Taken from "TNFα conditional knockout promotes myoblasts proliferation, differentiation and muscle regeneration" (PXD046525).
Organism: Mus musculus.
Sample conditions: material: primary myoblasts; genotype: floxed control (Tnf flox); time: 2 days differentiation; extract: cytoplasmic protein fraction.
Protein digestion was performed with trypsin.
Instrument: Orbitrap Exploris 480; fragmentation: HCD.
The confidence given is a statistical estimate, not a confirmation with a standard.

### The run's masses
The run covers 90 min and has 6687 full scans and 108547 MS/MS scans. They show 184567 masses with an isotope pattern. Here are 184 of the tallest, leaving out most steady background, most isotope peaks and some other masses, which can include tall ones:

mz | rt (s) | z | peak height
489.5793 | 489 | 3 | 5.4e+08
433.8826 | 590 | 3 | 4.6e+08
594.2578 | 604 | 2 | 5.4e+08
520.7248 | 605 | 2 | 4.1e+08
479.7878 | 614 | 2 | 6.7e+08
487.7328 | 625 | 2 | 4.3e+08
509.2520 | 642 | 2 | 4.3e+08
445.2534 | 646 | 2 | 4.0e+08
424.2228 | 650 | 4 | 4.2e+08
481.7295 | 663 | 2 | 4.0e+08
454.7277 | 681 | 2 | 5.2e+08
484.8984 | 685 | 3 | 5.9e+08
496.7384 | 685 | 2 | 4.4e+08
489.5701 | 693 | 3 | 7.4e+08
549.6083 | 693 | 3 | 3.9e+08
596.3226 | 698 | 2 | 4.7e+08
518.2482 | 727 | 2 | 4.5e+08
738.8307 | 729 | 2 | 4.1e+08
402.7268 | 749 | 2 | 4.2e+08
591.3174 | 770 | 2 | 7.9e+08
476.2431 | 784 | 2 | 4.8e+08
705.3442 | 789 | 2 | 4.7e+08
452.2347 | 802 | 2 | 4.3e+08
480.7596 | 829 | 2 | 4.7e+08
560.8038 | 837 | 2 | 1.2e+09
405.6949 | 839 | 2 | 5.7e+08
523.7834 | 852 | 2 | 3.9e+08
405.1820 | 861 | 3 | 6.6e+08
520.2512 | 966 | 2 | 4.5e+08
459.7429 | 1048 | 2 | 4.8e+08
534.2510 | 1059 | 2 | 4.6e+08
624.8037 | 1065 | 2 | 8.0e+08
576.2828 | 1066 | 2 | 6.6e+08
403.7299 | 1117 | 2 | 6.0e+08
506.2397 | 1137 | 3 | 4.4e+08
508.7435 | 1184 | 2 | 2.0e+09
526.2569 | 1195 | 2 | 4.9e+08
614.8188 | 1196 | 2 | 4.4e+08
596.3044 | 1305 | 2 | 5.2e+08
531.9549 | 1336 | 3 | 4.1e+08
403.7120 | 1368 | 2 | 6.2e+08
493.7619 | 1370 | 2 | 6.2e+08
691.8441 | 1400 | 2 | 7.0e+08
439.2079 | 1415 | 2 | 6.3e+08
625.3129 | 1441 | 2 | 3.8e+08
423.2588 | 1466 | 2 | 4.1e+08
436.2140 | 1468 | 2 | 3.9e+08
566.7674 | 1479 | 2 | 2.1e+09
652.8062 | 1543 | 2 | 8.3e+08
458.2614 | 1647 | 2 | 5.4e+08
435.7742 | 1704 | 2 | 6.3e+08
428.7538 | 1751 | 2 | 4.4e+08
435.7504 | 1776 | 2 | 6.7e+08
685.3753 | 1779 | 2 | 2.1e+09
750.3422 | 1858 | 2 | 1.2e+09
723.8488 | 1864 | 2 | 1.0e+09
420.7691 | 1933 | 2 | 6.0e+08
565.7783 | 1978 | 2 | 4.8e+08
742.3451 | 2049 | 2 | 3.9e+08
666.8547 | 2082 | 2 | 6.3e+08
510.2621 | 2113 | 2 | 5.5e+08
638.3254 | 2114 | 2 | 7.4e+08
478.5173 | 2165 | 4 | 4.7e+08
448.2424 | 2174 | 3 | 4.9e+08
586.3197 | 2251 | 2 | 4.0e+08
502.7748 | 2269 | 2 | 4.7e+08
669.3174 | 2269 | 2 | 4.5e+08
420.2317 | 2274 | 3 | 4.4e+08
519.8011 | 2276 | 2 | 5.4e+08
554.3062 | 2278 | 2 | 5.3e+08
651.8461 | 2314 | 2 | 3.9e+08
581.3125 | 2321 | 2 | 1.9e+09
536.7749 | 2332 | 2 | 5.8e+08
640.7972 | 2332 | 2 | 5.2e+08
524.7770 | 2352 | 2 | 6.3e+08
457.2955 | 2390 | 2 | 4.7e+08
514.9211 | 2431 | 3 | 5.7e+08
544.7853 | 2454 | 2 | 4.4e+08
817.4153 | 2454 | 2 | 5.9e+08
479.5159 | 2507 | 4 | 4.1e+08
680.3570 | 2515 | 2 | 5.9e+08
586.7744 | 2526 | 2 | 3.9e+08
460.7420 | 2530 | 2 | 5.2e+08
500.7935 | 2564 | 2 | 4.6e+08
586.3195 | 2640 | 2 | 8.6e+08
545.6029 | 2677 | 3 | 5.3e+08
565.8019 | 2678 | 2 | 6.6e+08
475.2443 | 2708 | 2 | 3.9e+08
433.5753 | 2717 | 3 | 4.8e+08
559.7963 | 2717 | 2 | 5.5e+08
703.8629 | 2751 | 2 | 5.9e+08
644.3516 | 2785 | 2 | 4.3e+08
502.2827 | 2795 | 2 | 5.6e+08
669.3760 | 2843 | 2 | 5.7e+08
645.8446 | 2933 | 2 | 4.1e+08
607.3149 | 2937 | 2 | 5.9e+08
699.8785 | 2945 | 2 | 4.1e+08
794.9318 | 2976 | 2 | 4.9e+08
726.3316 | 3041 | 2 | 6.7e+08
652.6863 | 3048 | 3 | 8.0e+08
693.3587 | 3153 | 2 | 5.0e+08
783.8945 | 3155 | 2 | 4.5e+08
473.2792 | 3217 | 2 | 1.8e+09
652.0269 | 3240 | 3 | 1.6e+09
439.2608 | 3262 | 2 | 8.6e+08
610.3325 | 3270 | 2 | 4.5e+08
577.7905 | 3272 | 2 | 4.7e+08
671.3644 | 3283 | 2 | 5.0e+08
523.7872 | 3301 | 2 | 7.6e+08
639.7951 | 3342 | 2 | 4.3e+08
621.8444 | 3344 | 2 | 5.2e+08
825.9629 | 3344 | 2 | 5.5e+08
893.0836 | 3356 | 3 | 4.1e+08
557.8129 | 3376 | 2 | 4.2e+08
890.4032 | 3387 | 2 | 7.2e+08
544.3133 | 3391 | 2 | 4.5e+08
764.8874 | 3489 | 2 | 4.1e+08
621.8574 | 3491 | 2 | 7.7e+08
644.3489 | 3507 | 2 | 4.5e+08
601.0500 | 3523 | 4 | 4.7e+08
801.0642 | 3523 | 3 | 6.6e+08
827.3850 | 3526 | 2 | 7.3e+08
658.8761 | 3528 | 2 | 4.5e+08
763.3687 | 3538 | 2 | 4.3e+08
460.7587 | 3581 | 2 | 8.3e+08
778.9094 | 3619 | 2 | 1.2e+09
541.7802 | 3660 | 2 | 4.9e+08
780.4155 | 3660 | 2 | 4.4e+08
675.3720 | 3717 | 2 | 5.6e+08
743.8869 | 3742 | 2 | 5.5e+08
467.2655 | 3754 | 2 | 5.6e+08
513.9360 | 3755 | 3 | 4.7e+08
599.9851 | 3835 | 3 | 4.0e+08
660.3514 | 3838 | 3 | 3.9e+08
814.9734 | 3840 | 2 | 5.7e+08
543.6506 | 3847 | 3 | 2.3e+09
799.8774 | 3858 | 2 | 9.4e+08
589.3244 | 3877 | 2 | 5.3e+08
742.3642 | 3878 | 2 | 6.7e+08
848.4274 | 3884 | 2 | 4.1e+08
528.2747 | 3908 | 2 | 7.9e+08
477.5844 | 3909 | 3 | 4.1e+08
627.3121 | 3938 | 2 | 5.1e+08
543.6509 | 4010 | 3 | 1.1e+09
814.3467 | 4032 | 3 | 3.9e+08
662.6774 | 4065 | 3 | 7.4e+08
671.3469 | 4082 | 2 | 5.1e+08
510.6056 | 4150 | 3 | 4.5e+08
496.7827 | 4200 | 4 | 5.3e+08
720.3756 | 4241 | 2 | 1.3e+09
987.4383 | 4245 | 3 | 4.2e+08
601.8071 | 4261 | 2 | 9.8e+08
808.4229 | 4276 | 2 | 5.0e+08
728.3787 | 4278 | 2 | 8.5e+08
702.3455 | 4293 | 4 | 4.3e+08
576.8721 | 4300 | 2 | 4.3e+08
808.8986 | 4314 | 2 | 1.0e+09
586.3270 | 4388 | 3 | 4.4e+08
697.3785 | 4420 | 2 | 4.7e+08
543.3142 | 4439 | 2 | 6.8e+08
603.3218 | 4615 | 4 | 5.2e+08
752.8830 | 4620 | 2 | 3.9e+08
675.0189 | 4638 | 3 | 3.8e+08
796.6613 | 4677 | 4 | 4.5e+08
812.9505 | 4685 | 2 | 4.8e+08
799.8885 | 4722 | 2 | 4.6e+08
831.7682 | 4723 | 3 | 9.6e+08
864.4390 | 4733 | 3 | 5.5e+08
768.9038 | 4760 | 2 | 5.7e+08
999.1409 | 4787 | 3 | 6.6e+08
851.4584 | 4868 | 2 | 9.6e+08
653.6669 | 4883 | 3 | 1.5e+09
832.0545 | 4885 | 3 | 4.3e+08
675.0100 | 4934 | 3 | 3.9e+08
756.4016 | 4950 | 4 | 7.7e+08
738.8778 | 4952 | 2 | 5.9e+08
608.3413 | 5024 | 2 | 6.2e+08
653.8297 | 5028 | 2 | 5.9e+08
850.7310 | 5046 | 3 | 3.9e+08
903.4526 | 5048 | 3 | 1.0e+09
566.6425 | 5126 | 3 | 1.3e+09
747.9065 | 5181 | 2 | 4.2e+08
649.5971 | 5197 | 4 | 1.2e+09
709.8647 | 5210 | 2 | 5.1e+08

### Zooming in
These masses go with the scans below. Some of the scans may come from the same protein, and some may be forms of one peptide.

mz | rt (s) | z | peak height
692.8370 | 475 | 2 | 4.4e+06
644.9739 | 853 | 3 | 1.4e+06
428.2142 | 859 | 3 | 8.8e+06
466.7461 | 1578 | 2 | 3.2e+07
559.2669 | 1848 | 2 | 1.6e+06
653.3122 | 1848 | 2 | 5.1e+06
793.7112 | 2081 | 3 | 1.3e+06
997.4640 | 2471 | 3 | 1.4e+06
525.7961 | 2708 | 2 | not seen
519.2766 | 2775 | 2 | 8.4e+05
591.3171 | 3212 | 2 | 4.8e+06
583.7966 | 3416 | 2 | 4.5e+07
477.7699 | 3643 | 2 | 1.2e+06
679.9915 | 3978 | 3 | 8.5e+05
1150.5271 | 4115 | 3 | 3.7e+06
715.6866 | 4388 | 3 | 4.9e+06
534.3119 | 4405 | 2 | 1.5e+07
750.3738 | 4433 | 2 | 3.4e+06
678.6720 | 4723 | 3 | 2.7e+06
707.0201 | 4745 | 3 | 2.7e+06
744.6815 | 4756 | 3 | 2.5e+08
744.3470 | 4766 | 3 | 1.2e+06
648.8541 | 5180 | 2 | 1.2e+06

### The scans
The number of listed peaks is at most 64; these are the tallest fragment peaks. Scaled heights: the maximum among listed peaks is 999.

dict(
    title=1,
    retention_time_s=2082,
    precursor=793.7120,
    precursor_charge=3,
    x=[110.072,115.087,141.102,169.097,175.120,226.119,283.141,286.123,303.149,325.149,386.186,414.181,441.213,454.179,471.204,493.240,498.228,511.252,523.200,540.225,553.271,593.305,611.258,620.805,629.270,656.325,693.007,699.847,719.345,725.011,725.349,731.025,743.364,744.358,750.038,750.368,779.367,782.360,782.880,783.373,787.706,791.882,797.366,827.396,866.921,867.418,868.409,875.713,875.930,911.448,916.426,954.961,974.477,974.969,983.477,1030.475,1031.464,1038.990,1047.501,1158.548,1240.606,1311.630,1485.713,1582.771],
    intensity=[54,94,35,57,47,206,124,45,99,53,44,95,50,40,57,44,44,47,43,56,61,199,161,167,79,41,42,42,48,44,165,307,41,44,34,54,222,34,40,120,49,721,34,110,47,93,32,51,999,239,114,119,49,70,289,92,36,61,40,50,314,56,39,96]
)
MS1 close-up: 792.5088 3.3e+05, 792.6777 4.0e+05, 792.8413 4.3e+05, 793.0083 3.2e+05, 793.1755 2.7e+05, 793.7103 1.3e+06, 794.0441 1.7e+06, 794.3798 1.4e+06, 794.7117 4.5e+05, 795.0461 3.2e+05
Rank 1: MGPQGSAPAPSSAPLNHGEPSSFR - 0.99
Annotation:
| m/z | ion |
|---|---|
| 175.12 | y1+ |
| 593.31 | y5+ |
| 779.37 | y7+ |
| 916.43 | y8+ |
| 1030.48 | y9+ |
| 1240.61 | y11+ |
| 620.81 | y11++ |
| 1311.63 | y12+ |
| 656.33 | y12++ |
| 699.85 | y13++ |
| 1485.71 | y14+ |
| 743.36 | y14++ |
| 1582.77 | y15+ |
| 791.88 | y15++ |
| 827.40 | y16++ |
| 875.93 | y17++ |
| 911.45 | y18++ |
| 954.96 | y19++ |
| 983.48 | y20++ |
| 1047.50 | y21++ |
| 731.03 | y22+++ |
| 286.12 | b3+ |
| 414.18 | b4+ |
| 471.20 | b5+ |
| 629.27 | b7+ |
| 797.37 | b9+ |
| 782.88 | y15-H2O++ |
| 783.37 | y15-NH3++ |
| 866.92 | y17-H2O++ |
| 867.42 | y17-NH3++ |
| 974.48 | y20-H2O++ |
| 974.97 | y20-NH3++ |
| 1038.99 | y21-NH3++ |
| 454.18 | b5-NH3+ |
| 540.23 | b6-H2O+ |
| 611.26 | b7-H2O+ |
| 386.19 | a4+ |
| 787.71 | prec-H2O+++ |
| 141.10 | int AP-CO |
| 169.10 | int AP |
| 226.12 | int PQ |
| 283.14 | int GPQ |
| 441.21 | int PQGSA |
| 511.25 | int PAPSSA |
| 110.07 | imm. H |

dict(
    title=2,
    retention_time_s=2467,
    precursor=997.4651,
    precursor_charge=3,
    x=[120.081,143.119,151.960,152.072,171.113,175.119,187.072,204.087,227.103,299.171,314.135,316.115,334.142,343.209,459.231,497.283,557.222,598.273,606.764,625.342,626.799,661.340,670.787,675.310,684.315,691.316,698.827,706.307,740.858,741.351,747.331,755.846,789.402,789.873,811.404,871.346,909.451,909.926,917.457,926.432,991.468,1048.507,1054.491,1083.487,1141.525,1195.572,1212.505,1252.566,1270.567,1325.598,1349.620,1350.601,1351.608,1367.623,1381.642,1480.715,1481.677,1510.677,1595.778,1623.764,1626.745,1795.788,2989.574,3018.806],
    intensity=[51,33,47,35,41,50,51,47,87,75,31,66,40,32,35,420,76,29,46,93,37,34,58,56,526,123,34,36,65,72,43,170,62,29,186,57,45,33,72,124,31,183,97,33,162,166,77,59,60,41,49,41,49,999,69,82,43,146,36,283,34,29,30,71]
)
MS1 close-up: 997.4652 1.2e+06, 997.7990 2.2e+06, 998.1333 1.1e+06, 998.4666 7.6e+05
Rank 1: AVQPHQQQMFGEELPESQDGEQPGPAR - 0.99
Annotation:
| m/z | ion |
|---|---|
| 175.12 | y1+ |
| 343.21 | y3+ |
| 497.28 | y5+ |
| 625.34 | y6+ |
| 811.40 | y8+ |
| 926.43 | y9+ |
| 1054.49 | y10+ |
| 1141.53 | y11+ |
| 1270.57 | y12+ |
| 1367.62 | y13+ |
| 684.32 | y13++ |
| 1480.72 | y14+ |
| 740.86 | y14++ |
| 1795.79 | y17+ |
| 171.11 | b2+ |
| 299.17 | b3+ |
| 661.34 | b6+ |
| 789.40 | b7+ |
| 917.46 | b8+ |
| 459.23 | b8++ |
| 1048.51 | b9+ |
| 1195.57 | b10+ |
| 626.80 | b11++ |
| 1381.64 | b12+ |
| 691.32 | b12++ |
| 1510.68 | b13+ |
| 755.85 | b13++ |
| 1623.76 | b14+ |
| 1349.62 | y13-H2O+ |
| 1350.60 | y13-NH3+ |
| 675.31 | y13-H2O++ |
| 747.33 | b13-NH3++ |
| 143.12 | a2+ |
| 991.47 | prec-H2O+++ |
| 187.07 | int GE |
| 227.10 | int PE |
| 314.14 | int PES |
| 316.12 | int GEE |
| 334.14 | int FGE |
| 557.22 | int PESQD |
| 120.08 | imm. F |
| 1351.61 | y13-NH3+ isotope |

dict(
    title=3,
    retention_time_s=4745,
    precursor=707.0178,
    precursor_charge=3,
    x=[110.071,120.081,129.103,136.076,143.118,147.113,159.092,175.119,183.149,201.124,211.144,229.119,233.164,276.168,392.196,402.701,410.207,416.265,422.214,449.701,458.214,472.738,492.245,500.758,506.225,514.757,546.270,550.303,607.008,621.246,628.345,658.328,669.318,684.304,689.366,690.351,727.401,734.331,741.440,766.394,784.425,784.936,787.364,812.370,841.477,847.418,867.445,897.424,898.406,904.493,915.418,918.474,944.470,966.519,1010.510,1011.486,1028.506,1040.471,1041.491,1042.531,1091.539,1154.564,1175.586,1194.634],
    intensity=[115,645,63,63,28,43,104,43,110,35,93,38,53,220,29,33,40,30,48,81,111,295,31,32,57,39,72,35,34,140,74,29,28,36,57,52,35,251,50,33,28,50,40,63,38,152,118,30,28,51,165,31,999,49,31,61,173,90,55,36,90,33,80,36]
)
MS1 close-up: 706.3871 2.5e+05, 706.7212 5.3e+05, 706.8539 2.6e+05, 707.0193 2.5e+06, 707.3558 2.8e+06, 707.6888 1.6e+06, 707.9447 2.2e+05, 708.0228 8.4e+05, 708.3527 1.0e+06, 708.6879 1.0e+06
Rank 1: WDKVEEQLFPLIDDDTR - 0.99
Annotation:
| m/z | ion |
|---|---|
| 175.12 | y1+ |
| 276.17 | y2+ |
| 506.23 | y4+ |
| 621.25 | y5+ |
| 734.33 | y6+ |
| 847.42 | y7+ |
| 944.47 | y8+ |
| 472.74 | y8++ |
| 1091.54 | y9+ |
| 546.27 | y9++ |
| 658.33 | b5+ |
| 787.36 | b6+ |
| 915.42 | b7+ |
| 458.21 | b7++ |
| 1028.51 | b8+ |
| 514.76 | b8++ |
| 1175.59 | b9+ |
| 898.41 | b7-NH3+ |
| 449.70 | b7-NH3++ |
| 1011.49 | b8-NH3+ |
| 183.15 | int PL-CO |
| 201.12 | int VE-CO |
| 211.14 | int PL |
| 229.12 | int VE |
| 120.08 | imm. F |
| 159.09 | imm. W |
Further peaks fit a co-eluting peptide: AVEHLVGGLLSHYLPDLQR [z=3] - y3+ 416.27, b5+ 550.30, y5+ 628.35, y7+ 904.49

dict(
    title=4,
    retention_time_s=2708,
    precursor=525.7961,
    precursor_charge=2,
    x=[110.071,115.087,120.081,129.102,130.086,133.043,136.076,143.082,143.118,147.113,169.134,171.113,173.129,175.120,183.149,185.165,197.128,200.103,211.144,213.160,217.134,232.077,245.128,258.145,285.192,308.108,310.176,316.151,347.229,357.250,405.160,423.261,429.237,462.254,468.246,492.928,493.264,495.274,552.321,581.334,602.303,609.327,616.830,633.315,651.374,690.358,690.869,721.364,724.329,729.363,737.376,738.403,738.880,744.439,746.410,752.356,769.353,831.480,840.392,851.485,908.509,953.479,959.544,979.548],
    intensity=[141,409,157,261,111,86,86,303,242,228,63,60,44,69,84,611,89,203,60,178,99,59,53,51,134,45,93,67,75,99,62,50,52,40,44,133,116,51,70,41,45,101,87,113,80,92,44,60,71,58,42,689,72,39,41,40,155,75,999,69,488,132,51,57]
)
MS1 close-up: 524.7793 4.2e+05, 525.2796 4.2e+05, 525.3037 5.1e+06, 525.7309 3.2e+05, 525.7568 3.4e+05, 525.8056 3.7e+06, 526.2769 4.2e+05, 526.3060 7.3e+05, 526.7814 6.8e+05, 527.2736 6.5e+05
Rank 1: AAGISVELYK - 0.99
Annotation:
| m/z | ion |
|---|---|
| 147.11 | y1+ |
| 310.18 | y2+ |
| 423.26 | y3+ |
| 651.37 | y5+ |
| 738.40 | y6+ |
| 851.49 | y7+ |
| 908.51 | y8+ |
| 979.55 | y9+ |
| 143.08 | b2+ |
| 200.10 | b3+ |
| 129.10 | y1-H2O+ |
| 130.09 | y1-NH3+ |
| 115.09 | a2+ |
| 258.15 | int GIS |
| 316.15 | int SVE |
| 429.24 | int ISVE |
| 136.08 | imm. Y |

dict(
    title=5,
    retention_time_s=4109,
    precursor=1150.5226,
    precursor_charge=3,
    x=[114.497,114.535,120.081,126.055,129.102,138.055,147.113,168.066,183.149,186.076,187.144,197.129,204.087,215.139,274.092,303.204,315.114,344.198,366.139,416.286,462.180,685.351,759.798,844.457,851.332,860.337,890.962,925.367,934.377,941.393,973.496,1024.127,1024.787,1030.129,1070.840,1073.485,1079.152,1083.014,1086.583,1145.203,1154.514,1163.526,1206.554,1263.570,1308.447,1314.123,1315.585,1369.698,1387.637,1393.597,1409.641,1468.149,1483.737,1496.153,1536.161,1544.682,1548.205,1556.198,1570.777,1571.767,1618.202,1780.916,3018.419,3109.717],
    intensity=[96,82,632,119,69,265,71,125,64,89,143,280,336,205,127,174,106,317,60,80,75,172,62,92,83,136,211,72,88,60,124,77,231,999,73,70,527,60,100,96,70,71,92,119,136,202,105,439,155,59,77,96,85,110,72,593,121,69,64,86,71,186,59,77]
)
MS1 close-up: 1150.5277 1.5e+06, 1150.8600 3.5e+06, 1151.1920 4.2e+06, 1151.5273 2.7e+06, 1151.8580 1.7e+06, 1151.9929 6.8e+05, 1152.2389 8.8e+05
Rank 1: ITFPGC[Carbamidomethyl]FTNSC[Carbamidomethyl]C[Carbamidomethyl]SHPLSNPGELEENNAIGVK - 0.99
Annotation:
| m/z | ion |
|---|---|
| 147.11 | y1+ |
| 303.20 | y3+ |
| 416.29 | y4+ |
| 844.46 | y8+ |
| 973.50 | y9+ |
| 1086.58 | y10+ |
| 1369.70 | y13+ |
| 685.35 | y13++ |
| 1483.74 | y14+ |
| 1570.78 | y15+ |
| 1780.92 | y17+ |
| 890.96 | y17++ |
| 1083.01 | y20++ |
| 1206.55 | y22++ |
| 1263.57 | y23++ |
| 1387.64 | y25++ |
| 1496.15 | y27++ |
| 1544.68 | y28++ |
| 1030.13 | y28+++ |
| 1618.20 | y29++ |
| 1079.15 | y29+++ |
| 215.14 | b2+ |
| 129.10 | y1-H2O+ |
| 1154.51 | y21-NH3++ |
| 1536.16 | y28-NH3++ |
| 197.13 | b2-H2O+ |
| 344.20 | b3-H2O+ |
| 187.14 | a2+ |
| 315.11 | int PGC[Carbamidomethyl] |
| 462.18 | int FPGC[Carbamidomethyl] |
| 120.08 | imm. F |

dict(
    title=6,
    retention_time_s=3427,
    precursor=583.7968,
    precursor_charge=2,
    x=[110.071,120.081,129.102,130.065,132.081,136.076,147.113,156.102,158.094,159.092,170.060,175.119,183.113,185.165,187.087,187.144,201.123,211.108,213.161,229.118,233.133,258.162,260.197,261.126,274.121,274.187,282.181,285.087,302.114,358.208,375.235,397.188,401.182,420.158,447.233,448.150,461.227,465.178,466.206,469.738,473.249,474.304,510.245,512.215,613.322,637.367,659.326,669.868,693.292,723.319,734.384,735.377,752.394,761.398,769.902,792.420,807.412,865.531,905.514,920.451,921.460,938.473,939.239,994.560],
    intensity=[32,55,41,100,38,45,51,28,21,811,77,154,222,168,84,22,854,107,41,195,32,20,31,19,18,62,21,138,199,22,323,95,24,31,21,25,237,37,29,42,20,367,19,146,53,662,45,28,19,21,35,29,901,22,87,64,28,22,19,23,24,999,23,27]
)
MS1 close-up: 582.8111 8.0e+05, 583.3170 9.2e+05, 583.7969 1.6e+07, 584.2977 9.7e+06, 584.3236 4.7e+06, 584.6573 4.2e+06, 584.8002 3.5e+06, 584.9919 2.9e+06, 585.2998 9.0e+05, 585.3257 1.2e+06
Rank 1: EVWDYVTVR - 0.99
Annotation:
| m/z | ion |
|---|---|
| 175.12 | y1+ |
| 274.19 | y2+ |
| 375.24 | y3+ |
| 474.30 | y4+ |
| 637.37 | y5+ |
| 752.39 | y6+ |
| 938.47 | y7+ |
| 469.74 | y7++ |
| 229.12 | b2+ |
| 693.29 | b5+ |
| 158.09 | y1-NH3+ |
| 358.21 | y3-NH3+ |
| 734.38 | y6-H2O+ |
| 461.23 | y7-NH3++ |
| 211.11 | b2-H2O+ |
| 397.19 | b3-H2O+ |
| 512.22 | b4-H2O+ |
| 201.12 | a2+ |
| 274.12 | int WD-CO |
| 302.11 | int WD |
| 401.18 | int VWD |
| 465.18 | int WDY |
| 136.08 | imm. Y |
| 159.09 | imm. W |

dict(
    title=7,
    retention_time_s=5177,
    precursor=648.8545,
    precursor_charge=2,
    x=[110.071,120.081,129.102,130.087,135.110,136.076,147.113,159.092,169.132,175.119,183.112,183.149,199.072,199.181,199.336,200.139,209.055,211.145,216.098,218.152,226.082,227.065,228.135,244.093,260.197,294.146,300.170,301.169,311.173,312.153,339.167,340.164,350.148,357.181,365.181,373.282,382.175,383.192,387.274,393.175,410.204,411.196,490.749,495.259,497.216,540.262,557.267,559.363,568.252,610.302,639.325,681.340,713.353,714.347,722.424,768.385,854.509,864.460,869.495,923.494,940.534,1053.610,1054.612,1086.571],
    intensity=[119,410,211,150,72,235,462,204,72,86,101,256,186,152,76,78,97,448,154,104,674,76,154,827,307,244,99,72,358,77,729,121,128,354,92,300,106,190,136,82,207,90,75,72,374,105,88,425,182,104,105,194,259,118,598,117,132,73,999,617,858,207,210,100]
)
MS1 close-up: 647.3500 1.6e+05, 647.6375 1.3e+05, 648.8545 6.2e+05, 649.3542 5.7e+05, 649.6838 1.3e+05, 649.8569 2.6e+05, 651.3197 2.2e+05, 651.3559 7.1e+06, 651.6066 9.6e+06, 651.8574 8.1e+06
Rank 1: ENLAFYWILK - 0.99
Annotation:
| m/z | ion |
|---|---|
| 147.11 | y1+ |
| 260.20 | y2+ |
| 373.28 | y3+ |
| 559.36 | y4+ |
| 722.42 | y5+ |
| 869.50 | y6+ |
| 940.53 | y7+ |
| 1053.61 | y8+ |
| 244.09 | b2+ |
| 357.18 | b3+ |
| 129.10 | y1-H2O+ |
| 130.09 | y1-NH3+ |
| 923.49 | y7-NH3+ |
| 226.08 | b2-H2O+ |
| 227.07 | b2-NH3+ |
| 339.17 | b3-H2O+ |
| 410.20 | b4-H2O+ |
| 557.27 | b5-H2O+ |
| 216.10 | a2+ |
| 200.14 | int NL-CO |
| 228.14 | int NL |
| 300.17 | int WI |
| 350.15 | int YW |
| 382.18 | int AFY |
| 495.26 | int LAFY |
| 497.22 | int FYW |
| 568.25 | int AFYW |
| 610.30 | int FYWI |
| 120.08 | imm. F |
| 136.08 | imm. Y |
| 159.09 | imm. W |
| 1054.61 | y8+ isotope |

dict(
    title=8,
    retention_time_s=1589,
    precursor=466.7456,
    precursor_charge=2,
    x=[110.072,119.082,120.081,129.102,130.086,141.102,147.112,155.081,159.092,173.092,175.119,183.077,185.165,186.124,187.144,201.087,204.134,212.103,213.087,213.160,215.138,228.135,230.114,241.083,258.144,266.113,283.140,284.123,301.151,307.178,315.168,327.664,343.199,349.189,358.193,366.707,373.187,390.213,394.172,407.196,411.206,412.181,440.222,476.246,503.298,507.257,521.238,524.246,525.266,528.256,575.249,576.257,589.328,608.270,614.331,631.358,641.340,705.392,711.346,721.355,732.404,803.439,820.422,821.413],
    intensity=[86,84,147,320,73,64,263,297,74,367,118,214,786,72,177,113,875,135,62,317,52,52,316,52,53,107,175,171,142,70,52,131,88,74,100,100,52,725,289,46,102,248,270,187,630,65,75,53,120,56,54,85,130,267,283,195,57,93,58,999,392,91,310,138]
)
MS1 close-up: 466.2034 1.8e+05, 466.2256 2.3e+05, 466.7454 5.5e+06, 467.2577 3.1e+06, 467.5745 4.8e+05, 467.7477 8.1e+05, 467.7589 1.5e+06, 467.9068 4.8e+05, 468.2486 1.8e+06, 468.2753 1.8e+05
Rank 1: EATQLWGK - 0.99
Annotation:
| m/z | ion |
|---|---|
| 147.11 | y1+ |
| 204.13 | y2+ |
| 390.21 | y3+ |
| 503.30 | y4+ |
| 631.36 | y5+ |
| 732.40 | y6+ |
| 366.71 | y6++ |
| 803.44 | y7+ |
| 201.09 | b2+ |
| 129.10 | y1-H2O+ |
| 130.09 | y1-NH3+ |
| 186.12 | y2-H2O+ |
| 373.19 | y3-NH3+ |
| 614.33 | y5-NH3+ |
| 358.19 | y6-NH3++ |
| 183.08 | b2-H2O+ |
| 284.12 | b3-H2O+ |
| 412.18 | b4-H2O+ |
| 525.27 | b5-H2O+ |
| 711.35 | b6-H2O+ |
| 173.09 | a2+ |
| 212.10 | int TQ-H2O |
| 230.11 | int TQ |
| 283.14 | int ATQ-H2O |
| 301.15 | int ATQ |
| 343.20 | int TQL |
| 159.09 | imm. W |

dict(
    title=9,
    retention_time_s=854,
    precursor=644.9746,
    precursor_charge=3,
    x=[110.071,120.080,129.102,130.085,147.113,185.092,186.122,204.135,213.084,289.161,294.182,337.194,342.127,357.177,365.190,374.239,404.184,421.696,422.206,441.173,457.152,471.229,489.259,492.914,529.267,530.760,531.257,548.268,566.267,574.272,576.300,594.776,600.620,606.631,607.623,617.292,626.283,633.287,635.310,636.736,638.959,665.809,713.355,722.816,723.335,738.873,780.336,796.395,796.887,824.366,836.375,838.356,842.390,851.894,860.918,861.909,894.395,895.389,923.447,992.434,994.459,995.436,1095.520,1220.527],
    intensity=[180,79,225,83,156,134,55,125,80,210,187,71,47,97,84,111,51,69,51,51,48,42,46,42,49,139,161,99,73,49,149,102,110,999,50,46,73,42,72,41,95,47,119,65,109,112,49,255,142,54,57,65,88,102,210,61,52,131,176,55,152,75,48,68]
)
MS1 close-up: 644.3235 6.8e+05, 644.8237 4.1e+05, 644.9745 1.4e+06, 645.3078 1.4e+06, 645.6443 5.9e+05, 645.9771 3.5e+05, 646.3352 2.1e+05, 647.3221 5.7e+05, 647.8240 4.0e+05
Rank 1: DPEDGRPAPGVEHSN[Deamidated]GLGK - 0.99
Annotation:
| m/z | ion |
|---|---|
| 147.11 | y1+ |
| 204.14 | y2+ |
| 374.24 | y4+ |
| 489.26 | y5+ |
| 576.30 | y6+ |
| 713.36 | y7+ |
| 357.18 | y7++ |
| 842.39 | y8+ |
| 421.70 | y8++ |
| 471.23 | y9++ |
| 1095.52 | y11+ |
| 548.27 | y11++ |
| 738.87 | y15++ |
| 796.40 | y16++ |
| 531.26 | y16+++ |
| 860.92 | y17++ |
| 574.27 | y17+++ |
| 213.08 | b2+ |
| 342.13 | b3+ |
| 457.15 | b4+ |
| 838.36 | b8+ |
| 992.43 | b10+ |
| 1220.53 | b12+ |
| 722.82 | b14++ |
| 780.34 | b15++ |
| 129.10 | y1-H2O+ |
| 130.09 | y1-NH3+ |
| 186.12 | y2-H2O+ |
| 824.37 | y8-H2O+ |
| 923.45 | y9-H2O+ |
| 851.89 | y17-H2O++ |
| 185.09 | a2+ |
| 638.96 | prec-H2O+++ |
| 110.07 | imm. H |

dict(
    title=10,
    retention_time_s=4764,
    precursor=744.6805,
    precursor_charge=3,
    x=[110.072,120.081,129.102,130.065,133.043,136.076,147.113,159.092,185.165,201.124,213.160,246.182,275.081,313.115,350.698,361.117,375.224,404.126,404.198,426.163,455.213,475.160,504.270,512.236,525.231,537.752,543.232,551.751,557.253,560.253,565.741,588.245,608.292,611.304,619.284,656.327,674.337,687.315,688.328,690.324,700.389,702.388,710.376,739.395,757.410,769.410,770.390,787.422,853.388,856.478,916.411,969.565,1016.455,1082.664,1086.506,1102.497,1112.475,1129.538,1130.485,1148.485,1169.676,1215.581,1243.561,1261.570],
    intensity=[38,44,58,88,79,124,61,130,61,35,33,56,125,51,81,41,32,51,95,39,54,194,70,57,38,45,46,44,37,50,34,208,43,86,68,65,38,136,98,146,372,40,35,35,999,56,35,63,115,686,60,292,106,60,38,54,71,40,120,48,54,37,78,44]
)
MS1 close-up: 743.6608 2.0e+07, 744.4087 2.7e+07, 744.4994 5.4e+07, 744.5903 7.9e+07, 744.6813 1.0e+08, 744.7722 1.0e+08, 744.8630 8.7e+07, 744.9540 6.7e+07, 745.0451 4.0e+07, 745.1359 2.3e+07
Rank 1: KDAHMFWWLYYATNPC[Carbamidomethyl]K via the M+1 peak - 0.99
Annotation:
| m/z | ion |
|---|---|
| 147.11 | y1+ |
| 404.20 | y3+ |
| 619.28 | y5+ |
| 690.32 | y6+ |
| 853.39 | y7+ |
| 1016.46 | y8+ |
| 1129.54 | y9+ |
| 916.41 | b7+ |
| 1102.50 | b8+ |
| 551.75 | b8++ |
| 1215.58 | b9+ |
| 608.29 | b9++ |
| 129.10 | y1-H2O+ |
| 543.23 | b8-NH3++ |
| 110.07 | imm. H |
| 120.08 | imm. F |
| 133.04 | imm. C(cam) |
| 136.08 | imm. Y |
| 159.09 | imm. W |

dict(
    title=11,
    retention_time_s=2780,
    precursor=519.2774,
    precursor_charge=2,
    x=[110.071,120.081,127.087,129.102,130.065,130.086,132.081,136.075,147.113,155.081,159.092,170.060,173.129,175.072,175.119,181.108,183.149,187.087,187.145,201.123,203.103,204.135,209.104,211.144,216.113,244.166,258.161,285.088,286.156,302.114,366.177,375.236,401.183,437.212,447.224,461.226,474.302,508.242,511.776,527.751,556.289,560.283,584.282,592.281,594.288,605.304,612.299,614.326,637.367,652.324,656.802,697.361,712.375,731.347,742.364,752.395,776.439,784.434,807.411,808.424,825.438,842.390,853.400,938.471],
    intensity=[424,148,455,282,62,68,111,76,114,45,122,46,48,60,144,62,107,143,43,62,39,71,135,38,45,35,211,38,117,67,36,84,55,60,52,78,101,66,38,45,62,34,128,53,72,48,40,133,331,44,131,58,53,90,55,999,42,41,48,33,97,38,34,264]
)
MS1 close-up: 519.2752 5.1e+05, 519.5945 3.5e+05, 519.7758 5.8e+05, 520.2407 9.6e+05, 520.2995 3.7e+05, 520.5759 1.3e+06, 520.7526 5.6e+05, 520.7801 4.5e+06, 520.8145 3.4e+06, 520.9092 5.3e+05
Against scan 6, this peptide measures about 129.04 Da lighter. Recurring here: scan 6's y1+, y3+, y4+, y5+, y6+ and y7+.
Rank 1: VWDYVTVR - 0.99
Annotation:
| m/z | ion |
|---|---|
| 175.12 | y1+ |
| 375.24 | y3+ |
| 474.30 | y4+ |
| 637.37 | y5+ |
| 752.40 | y6+ |
| 938.47 | y7+ |
| 286.16 | b2+ |
| 401.18 | b3+ |
| 461.23 | y7-NH3++ |
| 258.16 | a2+ |
| 136.08 | imm. Y |
| 159.09 | imm. W |

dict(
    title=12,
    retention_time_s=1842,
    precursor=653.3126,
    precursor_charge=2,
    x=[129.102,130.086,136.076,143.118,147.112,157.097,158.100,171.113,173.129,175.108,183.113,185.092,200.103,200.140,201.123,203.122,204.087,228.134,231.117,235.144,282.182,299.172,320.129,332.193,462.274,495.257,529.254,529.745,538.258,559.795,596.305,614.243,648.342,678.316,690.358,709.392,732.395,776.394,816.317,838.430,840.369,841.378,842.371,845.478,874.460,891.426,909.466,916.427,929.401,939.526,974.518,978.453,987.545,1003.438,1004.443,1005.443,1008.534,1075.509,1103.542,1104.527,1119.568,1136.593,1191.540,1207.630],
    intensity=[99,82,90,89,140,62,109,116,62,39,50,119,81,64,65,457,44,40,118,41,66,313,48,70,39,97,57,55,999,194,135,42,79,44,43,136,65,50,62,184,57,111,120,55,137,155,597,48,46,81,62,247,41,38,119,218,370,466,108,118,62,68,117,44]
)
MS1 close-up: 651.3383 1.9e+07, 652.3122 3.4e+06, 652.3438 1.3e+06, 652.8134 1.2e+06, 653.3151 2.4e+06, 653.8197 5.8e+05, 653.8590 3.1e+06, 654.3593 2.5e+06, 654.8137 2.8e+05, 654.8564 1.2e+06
Rank 1: MVPSDQGEMALK - 0.99
Annotation:
| m/z | ion |
|---|---|
| 147.11 | y1+ |
| 462.27 | y4+ |
| 648.34 | y6+ |
| 776.39 | y7+ |
| 891.43 | y8+ |
| 978.45 | y9+ |
| 1075.51 | y10+ |
| 538.26 | y10++ |
| 231.12 | b2+ |
| 129.10 | y1-H2O+ |
| 130.09 | y1-NH3+ |
| 529.25 | y10-H2O++ |
| 529.75 | y10-NH3++ |
| 203.12 | a2+ |
| 614.24 | int PSDQGE |

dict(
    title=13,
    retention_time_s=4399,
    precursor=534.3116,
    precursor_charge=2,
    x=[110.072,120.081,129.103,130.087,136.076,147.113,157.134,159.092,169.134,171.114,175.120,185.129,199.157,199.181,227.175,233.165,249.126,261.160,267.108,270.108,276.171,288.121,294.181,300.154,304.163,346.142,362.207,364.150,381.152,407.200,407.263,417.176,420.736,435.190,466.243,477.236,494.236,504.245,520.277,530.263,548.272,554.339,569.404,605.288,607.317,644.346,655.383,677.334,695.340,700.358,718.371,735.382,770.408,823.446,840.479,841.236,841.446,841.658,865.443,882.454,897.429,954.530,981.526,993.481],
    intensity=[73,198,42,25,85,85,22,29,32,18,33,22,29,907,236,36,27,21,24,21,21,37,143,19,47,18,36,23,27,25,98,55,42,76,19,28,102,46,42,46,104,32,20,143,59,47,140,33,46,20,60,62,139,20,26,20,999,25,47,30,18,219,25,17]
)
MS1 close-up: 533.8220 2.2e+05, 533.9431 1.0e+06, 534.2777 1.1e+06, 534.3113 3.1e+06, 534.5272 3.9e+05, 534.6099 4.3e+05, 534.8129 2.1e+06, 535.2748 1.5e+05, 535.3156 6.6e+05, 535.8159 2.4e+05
Rank 1: IIADTFLFK - 0.99
Annotation:
| m/z | ion |
|---|---|
| 147.11 | y1+ |
| 294.18 | y2+ |
| 407.26 | y3+ |
| 554.34 | y4+ |
| 655.38 | y5+ |
| 770.41 | y6+ |
| 841.45 | y7+ |
| 954.53 | y8+ |
| 227.18 | b2+ |
| 129.10 | y1-H2O+ |
| 130.09 | y1-NH3+ |
| 276.17 | y2-H2O+ |
| 199.18 | a2+ |
| 157.13 | int IA-CO |
| 185.13 | int IA |
| 233.17 | int FL-CO |
| 249.13 | int TF |
| 261.16 | int FL |
| 270.11 | int ADT-H2O |
| 288.12 | int ADT |
| 300.15 | int IAD |
| 346.14 | int DTF-H2O |
| 362.21 | int TFL |
| 364.15 | int DTF |
| 435.19 | int ADTF |
| 477.24 | int DTFL |
| 120.08 | imm. F |

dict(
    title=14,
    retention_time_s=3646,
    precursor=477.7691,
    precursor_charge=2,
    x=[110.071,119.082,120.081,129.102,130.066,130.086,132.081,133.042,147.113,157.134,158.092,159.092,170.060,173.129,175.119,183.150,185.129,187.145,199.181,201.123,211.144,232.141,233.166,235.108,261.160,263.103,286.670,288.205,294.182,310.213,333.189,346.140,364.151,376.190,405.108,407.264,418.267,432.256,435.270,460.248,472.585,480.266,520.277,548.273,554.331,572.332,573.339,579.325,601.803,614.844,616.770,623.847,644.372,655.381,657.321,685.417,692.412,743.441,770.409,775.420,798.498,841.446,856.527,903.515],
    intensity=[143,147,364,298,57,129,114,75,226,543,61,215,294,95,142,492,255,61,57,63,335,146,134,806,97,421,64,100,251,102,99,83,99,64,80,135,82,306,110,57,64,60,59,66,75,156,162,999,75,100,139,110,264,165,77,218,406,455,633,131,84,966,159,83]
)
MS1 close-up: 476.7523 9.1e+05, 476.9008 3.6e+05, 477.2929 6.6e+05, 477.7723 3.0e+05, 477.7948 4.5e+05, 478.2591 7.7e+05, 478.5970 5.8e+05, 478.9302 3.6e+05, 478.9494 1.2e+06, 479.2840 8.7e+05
Against scan 13, the neutral mass is about 113.09 Da lighter. The peaks in common include scan 13's y1+, y2+, y3+, y4+, y5+, y6+ and y7+.
Rank 1: IADTFLFK - 0.99
Annotation:
| m/z | ion |
|---|---|
| 147.11 | y1+ |
| 294.18 | y2+ |
| 407.26 | y3+ |
| 554.33 | y4+ |
| 655.38 | y5+ |
| 770.41 | y6+ |
| 841.45 | y7+ |
| 185.13 | b2+ |
| 548.27 | b5+ |
| 129.10 | y1-H2O+ |
| 130.09 | y1-NH3+ |
| 157.13 | a2+ |
| 520.28 | a5+ |
| 346.14 | int DTF-H2O |
| 364.15 | int DTF |
| 120.08 | imm. F |

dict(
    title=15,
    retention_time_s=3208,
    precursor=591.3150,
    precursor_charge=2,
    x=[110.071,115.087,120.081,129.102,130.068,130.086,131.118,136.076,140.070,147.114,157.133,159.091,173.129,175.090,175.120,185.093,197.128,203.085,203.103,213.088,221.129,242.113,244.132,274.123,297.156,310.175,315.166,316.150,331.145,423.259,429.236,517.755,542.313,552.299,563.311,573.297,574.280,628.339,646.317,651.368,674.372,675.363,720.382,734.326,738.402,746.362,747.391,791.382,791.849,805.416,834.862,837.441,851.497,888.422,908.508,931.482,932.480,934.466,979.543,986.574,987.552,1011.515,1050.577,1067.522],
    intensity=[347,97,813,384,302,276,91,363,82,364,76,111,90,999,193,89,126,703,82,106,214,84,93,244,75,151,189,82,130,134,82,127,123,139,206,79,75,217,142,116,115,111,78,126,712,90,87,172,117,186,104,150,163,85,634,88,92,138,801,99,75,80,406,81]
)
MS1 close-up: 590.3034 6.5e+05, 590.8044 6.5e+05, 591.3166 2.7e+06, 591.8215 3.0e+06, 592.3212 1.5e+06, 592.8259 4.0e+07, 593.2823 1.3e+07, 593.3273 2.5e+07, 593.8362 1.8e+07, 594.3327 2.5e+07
Compared with scan 4, the neutral mass is about 131.04 Da heavier. Recurring here: scan 4's y1+, y2+, y3+, y5+, y6+, y7+, y8+ and y9+. Moved by the same mass: that scan's b2+ to 274.12 (b3+ here), b3+ to 331.15 (b4+ here).
Rank 1: MAAGISVELYK - 0.99
Annotation:
| m/z | ion |
|---|---|
| 147.11 | y1+ |
| 310.18 | y2+ |
| 423.26 | y3+ |
| 552.30 | y4+ |
| 651.37 | y5+ |
| 738.40 | y6+ |
| 851.50 | y7+ |
| 908.51 | y8+ |
| 979.54 | y9+ |
| 1050.58 | y10+ |
| 203.09 | b2+ |
| 274.12 | b3+ |
| 331.15 | b4+ |
| 129.10 | y1-H2O+ |
| 130.09 | y1-NH3+ |
| 720.38 | y6-H2O+ |
| 175.09 | a2+ |
| 316.15 | int SVE |
| 429.24 | int ISVE |
| 136.08 | imm. Y |

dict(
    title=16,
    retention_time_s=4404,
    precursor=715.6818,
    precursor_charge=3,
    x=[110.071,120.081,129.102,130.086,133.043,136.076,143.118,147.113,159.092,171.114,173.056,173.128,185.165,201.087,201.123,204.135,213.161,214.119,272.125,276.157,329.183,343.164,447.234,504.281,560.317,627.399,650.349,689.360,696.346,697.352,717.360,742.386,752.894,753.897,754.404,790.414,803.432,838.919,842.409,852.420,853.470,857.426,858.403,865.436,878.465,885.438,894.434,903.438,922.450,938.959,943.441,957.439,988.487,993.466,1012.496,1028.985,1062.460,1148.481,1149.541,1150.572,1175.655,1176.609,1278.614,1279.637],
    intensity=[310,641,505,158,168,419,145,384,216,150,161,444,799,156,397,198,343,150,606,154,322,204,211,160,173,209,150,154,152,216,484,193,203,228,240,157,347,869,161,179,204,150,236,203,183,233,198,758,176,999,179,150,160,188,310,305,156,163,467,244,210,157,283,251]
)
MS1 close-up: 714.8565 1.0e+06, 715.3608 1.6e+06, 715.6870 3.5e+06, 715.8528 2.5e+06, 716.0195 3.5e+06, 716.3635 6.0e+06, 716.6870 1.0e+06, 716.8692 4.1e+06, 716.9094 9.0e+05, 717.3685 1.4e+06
Rank 1: none found

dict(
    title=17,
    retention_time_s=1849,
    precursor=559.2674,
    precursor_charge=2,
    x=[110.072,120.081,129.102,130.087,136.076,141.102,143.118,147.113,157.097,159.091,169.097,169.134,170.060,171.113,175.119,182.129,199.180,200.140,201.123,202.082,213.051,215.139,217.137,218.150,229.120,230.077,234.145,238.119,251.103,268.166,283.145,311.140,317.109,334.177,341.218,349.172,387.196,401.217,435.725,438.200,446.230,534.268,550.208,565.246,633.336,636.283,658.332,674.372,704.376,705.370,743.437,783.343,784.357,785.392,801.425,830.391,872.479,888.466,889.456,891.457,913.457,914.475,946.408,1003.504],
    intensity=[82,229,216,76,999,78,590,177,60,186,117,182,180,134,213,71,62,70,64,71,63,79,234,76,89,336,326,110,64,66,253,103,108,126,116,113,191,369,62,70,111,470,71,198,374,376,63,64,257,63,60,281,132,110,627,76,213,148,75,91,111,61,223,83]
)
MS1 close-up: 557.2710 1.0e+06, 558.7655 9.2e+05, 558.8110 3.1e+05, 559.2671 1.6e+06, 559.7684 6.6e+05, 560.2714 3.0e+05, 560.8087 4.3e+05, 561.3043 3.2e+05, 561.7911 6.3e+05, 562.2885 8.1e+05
Rank 1: DNSPAVFPDR - 0.99
Annotation:
| m/z | ion |
|---|---|
| 175.12 | y1+ |
| 387.20 | y3+ |
| 534.27 | y4+ |
| 633.34 | y5+ |
| 704.38 | y6+ |
| 801.43 | y7+ |
| 401.22 | y7++ |
| 888.47 | y8+ |
| 230.08 | b2+ |
| 317.11 | b3+ |
| 435.73 | y8-H2O++ |
| 213.05 | b2-NH3+ |
| 202.08 | a2+ |
| 268.17 | int PAV |
| 120.08 | imm. F |

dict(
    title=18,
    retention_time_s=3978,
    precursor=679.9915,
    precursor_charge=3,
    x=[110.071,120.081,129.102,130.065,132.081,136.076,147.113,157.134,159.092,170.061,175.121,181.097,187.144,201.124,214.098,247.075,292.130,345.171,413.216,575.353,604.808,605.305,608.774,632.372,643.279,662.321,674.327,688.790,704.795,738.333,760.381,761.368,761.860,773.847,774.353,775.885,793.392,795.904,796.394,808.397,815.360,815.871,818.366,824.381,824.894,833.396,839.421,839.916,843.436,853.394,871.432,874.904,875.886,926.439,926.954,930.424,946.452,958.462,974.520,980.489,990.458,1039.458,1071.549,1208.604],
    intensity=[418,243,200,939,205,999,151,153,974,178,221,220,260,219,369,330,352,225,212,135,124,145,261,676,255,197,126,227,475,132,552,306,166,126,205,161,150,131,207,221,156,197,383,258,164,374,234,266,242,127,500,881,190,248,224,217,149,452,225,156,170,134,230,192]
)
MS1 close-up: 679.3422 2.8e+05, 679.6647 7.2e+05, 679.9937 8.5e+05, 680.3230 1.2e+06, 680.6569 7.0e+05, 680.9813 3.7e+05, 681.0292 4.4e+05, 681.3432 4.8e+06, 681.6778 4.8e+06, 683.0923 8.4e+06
Rank 1: WWDNLN[Deamidated]HLSPFVDHEK - 0.80; or WWDN[Deamidated]LNHLSPFVDHEK - 0.10
Same sequence; the site is what is uncertain.
Annotation for the leading candidate:
| m/z | ion |
|---|---|
| 147.11 | y1+ |
| 413.22 | y3+ |
| 871.43 | y7+ |
| 958.46 | y8+ |
| 1071.55 | y9+ |
| 1208.60 | y10+ |
| 604.81 | y10++ |
| 662.32 | y11++ |
| 775.89 | y13++ |
| 833.40 | y14++ |
| 926.44 | y15++ |
| 129.10 | y1-H2O+ |
| 345.17 | a2+ |
| 110.07 | imm. H |
| 120.08 | imm. F |
| 159.09 | imm. W |
| 605.31 | y10++ isotope |

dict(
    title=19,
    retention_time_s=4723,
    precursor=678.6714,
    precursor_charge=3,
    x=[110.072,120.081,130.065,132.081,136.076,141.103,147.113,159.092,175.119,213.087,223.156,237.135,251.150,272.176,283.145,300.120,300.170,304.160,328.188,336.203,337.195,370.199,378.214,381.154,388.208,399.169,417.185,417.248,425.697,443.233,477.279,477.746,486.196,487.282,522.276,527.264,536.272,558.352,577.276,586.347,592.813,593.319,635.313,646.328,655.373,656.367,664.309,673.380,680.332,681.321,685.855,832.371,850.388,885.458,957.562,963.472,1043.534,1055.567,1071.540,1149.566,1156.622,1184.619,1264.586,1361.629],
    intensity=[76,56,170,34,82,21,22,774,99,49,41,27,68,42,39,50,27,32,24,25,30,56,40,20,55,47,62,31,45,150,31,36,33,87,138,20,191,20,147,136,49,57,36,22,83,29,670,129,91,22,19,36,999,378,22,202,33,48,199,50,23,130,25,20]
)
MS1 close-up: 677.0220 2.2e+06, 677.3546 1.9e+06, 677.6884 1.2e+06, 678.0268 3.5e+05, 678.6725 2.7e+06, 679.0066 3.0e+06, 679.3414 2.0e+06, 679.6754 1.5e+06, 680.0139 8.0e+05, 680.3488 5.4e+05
Rank 1: HLHVVSPDWLWSC[Carbamidomethyl]LER - 0.99
Annotation:
| m/z | ion |
|---|---|
| 175.12 | y1+ |
| 304.16 | y2+ |
| 417.25 | y3+ |
| 577.28 | y4+ |
| 664.31 | y5+ |
| 850.39 | y6+ |
| 425.70 | y6++ |
| 963.47 | y7+ |
| 1264.59 | y9+ |
| 1361.63 | y10+ |
| 681.32 | y10++ |
| 251.15 | b2+ |
| 388.21 | b3+ |
| 487.28 | b4+ |
| 586.35 | b5+ |
| 673.38 | b6+ |
| 337.20 | b6++ |
| 885.46 | b8+ |
| 443.23 | b8++ |
| 1071.54 | b9+ |
| 536.27 | b9++ |
| 1184.62 | b10+ |
| 592.81 | b10++ |
| 685.86 | b11++ |
| 832.37 | y6-H2O+ |
| 417.19 | y6-NH3++ |
| 370.20 | b3-H2O+ |
| 655.37 | b6-H2O+ |
| 328.19 | b6-H2O++ |
| 527.26 | b9-H2O++ |
| 223.16 | a2+ |
| 558.35 | a5+ |
| 1156.62 | a10+ |
| 213.09 | int PD |
| 237.14 | int HV |
| 272.18 | int WL-CO |
| 300.12 | int SPD |
| 300.17 | int WL |
| 336.20 | int HVV |
| 399.17 | int PDW |
| 486.20 | int SPDW |
| 110.07 | imm. H |
| 159.09 | imm. W |
| 593.32 | b10++ isotope |

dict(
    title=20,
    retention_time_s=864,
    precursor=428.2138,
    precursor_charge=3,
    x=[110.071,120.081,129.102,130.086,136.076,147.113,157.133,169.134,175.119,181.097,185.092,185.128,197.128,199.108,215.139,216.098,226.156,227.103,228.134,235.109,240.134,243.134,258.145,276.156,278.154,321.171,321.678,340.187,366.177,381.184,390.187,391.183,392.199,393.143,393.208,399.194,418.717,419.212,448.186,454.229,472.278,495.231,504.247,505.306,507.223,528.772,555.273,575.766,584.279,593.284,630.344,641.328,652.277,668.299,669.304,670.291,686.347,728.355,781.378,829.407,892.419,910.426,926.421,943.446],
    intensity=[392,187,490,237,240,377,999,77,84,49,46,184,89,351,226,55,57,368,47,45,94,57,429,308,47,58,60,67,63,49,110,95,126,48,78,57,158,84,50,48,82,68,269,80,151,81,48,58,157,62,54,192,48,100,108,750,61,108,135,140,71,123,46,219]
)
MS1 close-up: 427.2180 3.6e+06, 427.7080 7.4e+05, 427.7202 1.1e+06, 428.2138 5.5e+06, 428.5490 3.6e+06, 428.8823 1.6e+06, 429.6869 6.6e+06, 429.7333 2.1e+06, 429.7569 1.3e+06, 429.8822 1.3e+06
Rank 1: PEINTSHLDEK - 0.99
Annotation:
| m/z | ion |
|---|---|
| 147.11 | y1+ |
| 276.16 | y2+ |
| 391.18 | y3+ |
| 641.33 | y5+ |
| 321.17 | y5++ |
| 728.36 | y6+ |
| 829.41 | y7+ |
| 943.45 | y8+ |
| 528.77 | y9++ |
| 593.28 | y10++ |
| 227.10 | b2+ |
| 340.19 | b3+ |
| 454.23 | b4+ |
| 555.27 | b5+ |
| 390.19 | b7++ |
| 504.25 | b9++ |
| 129.10 | y1-H2O+ |
| 130.09 | y1-NH3+ |
| 258.15 | y2-H2O+ |
| 926.42 | y8-NH3+ |
| 584.28 | y10-H2O++ |
| 381.18 | b7-H2O++ |
| 495.23 | b9-H2O++ |
| 199.11 | a2+ |
| 215.14 | int EI-CO |
| 216.10 | int NT |
| 228.13 | int IN |
| 243.13 | int EI |
| 366.18 | int HLD |
| 110.07 | imm. H |

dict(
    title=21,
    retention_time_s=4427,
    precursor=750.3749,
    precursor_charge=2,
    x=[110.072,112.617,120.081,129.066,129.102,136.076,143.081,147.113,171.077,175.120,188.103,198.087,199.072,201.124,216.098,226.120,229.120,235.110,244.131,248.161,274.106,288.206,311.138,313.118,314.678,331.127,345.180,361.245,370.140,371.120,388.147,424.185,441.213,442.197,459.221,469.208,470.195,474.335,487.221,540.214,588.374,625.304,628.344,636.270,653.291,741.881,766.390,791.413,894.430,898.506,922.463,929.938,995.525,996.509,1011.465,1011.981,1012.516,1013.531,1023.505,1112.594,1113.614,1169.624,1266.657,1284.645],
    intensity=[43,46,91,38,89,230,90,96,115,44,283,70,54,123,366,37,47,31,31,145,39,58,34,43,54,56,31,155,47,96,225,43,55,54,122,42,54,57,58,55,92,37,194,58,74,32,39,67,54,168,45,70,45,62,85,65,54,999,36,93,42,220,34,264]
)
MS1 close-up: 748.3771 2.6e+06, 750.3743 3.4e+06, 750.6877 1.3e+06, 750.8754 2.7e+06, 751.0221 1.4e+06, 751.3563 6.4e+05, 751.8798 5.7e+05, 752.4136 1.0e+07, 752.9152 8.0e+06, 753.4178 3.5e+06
Rank 1: NTDGVN[Deamidated]FYNILTK - 0.99
Annotation:
| m/z | ion |
|---|---|
| 147.11 | y1+ |
| 248.16 | y2+ |
| 361.25 | y3+ |
| 474.34 | y4+ |
| 588.37 | y5+ |
| 898.51 | y7+ |
| 1013.53 | y8+ |
| 1112.59 | y9+ |
| 1169.62 | y10+ |
| 1284.65 | y11+ |
| 216.10 | b2+ |
| 331.13 | b3+ |
| 388.15 | b4+ |
| 487.22 | b5+ |
| 129.10 | y1-H2O+ |
| 995.53 | y8-H2O+ |
| 996.51 | y8-NH3+ |
| 198.09 | b2-H2O+ |
| 199.07 | b2-NH3+ |
| 313.12 | b3-H2O+ |
| 370.14 | b4-H2O+ |
| 371.12 | b4-NH3+ |
| 469.21 | b5-H2O+ |
| 188.10 | a2+ |
| 459.22 | a5+ |
| 274.11 | int TDG |
| 311.14 | int FY |
| 540.21 | int N[Deamidated]FYN |
| 120.08 | imm. F |
| 136.08 | imm. Y |

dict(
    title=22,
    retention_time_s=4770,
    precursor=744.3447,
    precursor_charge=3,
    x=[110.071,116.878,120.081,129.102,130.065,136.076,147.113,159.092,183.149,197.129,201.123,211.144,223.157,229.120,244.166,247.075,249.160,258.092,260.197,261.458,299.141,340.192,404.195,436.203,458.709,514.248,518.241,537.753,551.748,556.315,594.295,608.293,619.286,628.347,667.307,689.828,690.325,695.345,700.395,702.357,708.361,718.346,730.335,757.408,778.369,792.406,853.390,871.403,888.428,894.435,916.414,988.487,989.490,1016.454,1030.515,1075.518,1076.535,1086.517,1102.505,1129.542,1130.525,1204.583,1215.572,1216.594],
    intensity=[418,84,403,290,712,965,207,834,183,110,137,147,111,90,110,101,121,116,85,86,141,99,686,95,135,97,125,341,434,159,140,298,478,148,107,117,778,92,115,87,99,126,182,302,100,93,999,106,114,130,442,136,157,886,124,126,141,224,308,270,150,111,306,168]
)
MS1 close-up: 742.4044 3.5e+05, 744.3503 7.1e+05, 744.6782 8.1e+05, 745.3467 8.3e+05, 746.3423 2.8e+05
Rank 1: KDAHMFWWLYYATNPC[Carbamidomethyl]K - 0.99
Annotation:
| m/z | ion |
|---|---|
| 147.11 | y1+ |
| 404.20 | y3+ |
| 518.24 | y4+ |
| 619.29 | y5+ |
| 690.33 | y6+ |
| 853.39 | y7+ |
| 1016.45 | y8+ |
| 1129.54 | y9+ |
| 730.34 | b6+ |
| 916.41 | b7+ |
| 458.71 | b7++ |
| 1102.51 | b8+ |
| 551.75 | b8++ |
| 1215.57 | b9+ |
| 608.29 | b9++ |
| 689.83 | b10++ |
| 129.10 | y1-H2O+ |
| 258.09 | int PC[Carbamidomethyl] |
| 110.07 | imm. H |
| 120.08 | imm. F |
| 136.08 | imm. Y |
| 159.09 | imm. W |

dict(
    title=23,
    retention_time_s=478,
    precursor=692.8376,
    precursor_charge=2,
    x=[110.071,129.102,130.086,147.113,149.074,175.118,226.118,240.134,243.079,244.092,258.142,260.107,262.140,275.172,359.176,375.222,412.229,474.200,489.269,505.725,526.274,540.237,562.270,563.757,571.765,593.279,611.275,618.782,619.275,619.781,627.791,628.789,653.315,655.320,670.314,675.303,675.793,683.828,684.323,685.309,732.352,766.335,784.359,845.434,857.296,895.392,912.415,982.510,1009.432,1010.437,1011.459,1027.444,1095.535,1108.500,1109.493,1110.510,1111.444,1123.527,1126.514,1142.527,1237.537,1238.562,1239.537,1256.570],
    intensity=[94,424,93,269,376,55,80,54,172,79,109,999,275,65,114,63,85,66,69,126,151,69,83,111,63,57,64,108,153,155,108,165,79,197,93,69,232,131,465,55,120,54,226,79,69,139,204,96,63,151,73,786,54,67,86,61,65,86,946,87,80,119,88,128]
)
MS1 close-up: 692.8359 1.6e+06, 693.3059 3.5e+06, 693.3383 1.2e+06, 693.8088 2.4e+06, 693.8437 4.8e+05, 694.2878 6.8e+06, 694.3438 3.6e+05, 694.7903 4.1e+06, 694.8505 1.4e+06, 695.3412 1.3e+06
Rank 1: KNC[Carbamidomethyl]HLNENIDK - 0.99
Annotation:
| m/z | ion |
|---|---|
| 147.11 | y1+ |
| 262.14 | y2+ |
| 375.22 | y3+ |
| 489.27 | y4+ |
| 732.35 | y6+ |
| 845.43 | y7+ |
| 982.51 | y8+ |
| 1142.53 | y9+ |
| 571.77 | y9++ |
| 1256.57 | y10+ |
| 628.79 | y10++ |
| 540.24 | b4+ |
| 653.32 | b5+ |
| 1010.44 | b8+ |
| 505.73 | b8++ |
| 1123.53 | b9+ |
| 562.27 | b9++ |
| 1238.56 | b10+ |
| 619.78 | b10++ |
| 129.10 | y1-H2O+ |
| 130.09 | y1-NH3+ |
| 1239.54 | y10-NH3+ |
| 226.12 | b2-NH3+ |
| 611.28 | b10-NH3++ |
| 1095.54 | a9+ |
| 683.83 | prec-H2O++ |
| 684.32 | prec-NH3++ |
| 110.07 | imm. H |

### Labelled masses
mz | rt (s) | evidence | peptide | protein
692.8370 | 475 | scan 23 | KNC[Carbamidomethyl]HLNENIDK | Idi1
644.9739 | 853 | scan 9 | DPEDGRPAPGVEHSN[Deamidated]GLGK | Ctdp1
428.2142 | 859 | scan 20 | PEINTSHLDEK | Idi1
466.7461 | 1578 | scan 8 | EATQLWGK | Scpep1
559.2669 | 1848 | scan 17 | DNSPAVFPDR | Ctdp1
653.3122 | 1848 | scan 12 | MVPSDQGEMALK | Scpep1
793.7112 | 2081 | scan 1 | MGPQGSAPAPSSAPLNHGEPSSFR | Ctdp1
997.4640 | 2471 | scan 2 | AVQPHQQQMFGEELPESQDGEQPGPAR | Ctdp1
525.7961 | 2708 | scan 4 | AAGISVELYK | Scpep1
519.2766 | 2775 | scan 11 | VWDYVTVR | Scpep1
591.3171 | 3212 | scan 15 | MAAGISVELYK | Scpep1
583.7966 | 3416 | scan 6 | EVWDYVTVR | Scpep1
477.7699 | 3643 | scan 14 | IADTFLFK | Idi1
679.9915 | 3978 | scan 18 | WWDNLN[Deamidated]HLSPFVDHEK (site uncertain) | Idi1
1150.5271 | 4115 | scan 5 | ITFPGC[Carbamidomethyl]FTNSC[Carbamidomethyl]C[Carbamidomethyl]SHPLSNPGELEENNAIGVK | Idi1
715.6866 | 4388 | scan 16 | unassigned | -
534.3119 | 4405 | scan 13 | IIADTFLFK | Idi1
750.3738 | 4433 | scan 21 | NTDGVN[Deamidated]FYNILTK | Scpep1
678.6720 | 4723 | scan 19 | HLHVVSPDWLWSC[Carbamidomethyl]LER | Ctdp1
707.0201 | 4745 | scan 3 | WDKVEEQLFPLIDDDTR | Ctdp1
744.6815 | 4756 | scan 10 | KDAHMFWWLYYATNPC[Carbamidomethyl]K via the M+1 peak | Scpep1
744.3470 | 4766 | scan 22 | KDAHMFWWLYYATNPC[Carbamidomethyl]K | Scpep1
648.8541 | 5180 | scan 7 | ENLAFYWILK | Scpep1

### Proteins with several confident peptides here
- Scans 1, 2, 3, 9, 17 and 19: 6 peptides of RNA polymerase II subunit A C-terminal domain phosphatase (Ctdp1, Q7TSG2). These scans cover residues 362-380, 692-724, 728-737 and 774-824 of its 960 residues.
- Scans 4, 6, 7, 8, 10, 11, 12, 15, 21 and 22: 9 peptides of Retinoid-inducible serine carboxypeptidase (Scpep1, Q920A5). These scans cover residues 38-63, 172-182, 248-255, 263-275, 419-428 and 432-443 of its 452 residues.
- Scans 5, 13, 14, 18, 20 and 23: 6 peptides of Isopentenyl-diphosphate Delta-isomerase 1 (Idi1, P58044). These scans cover residues 2-12, 37-47, 75-105 and 199-223 of its 227 residues.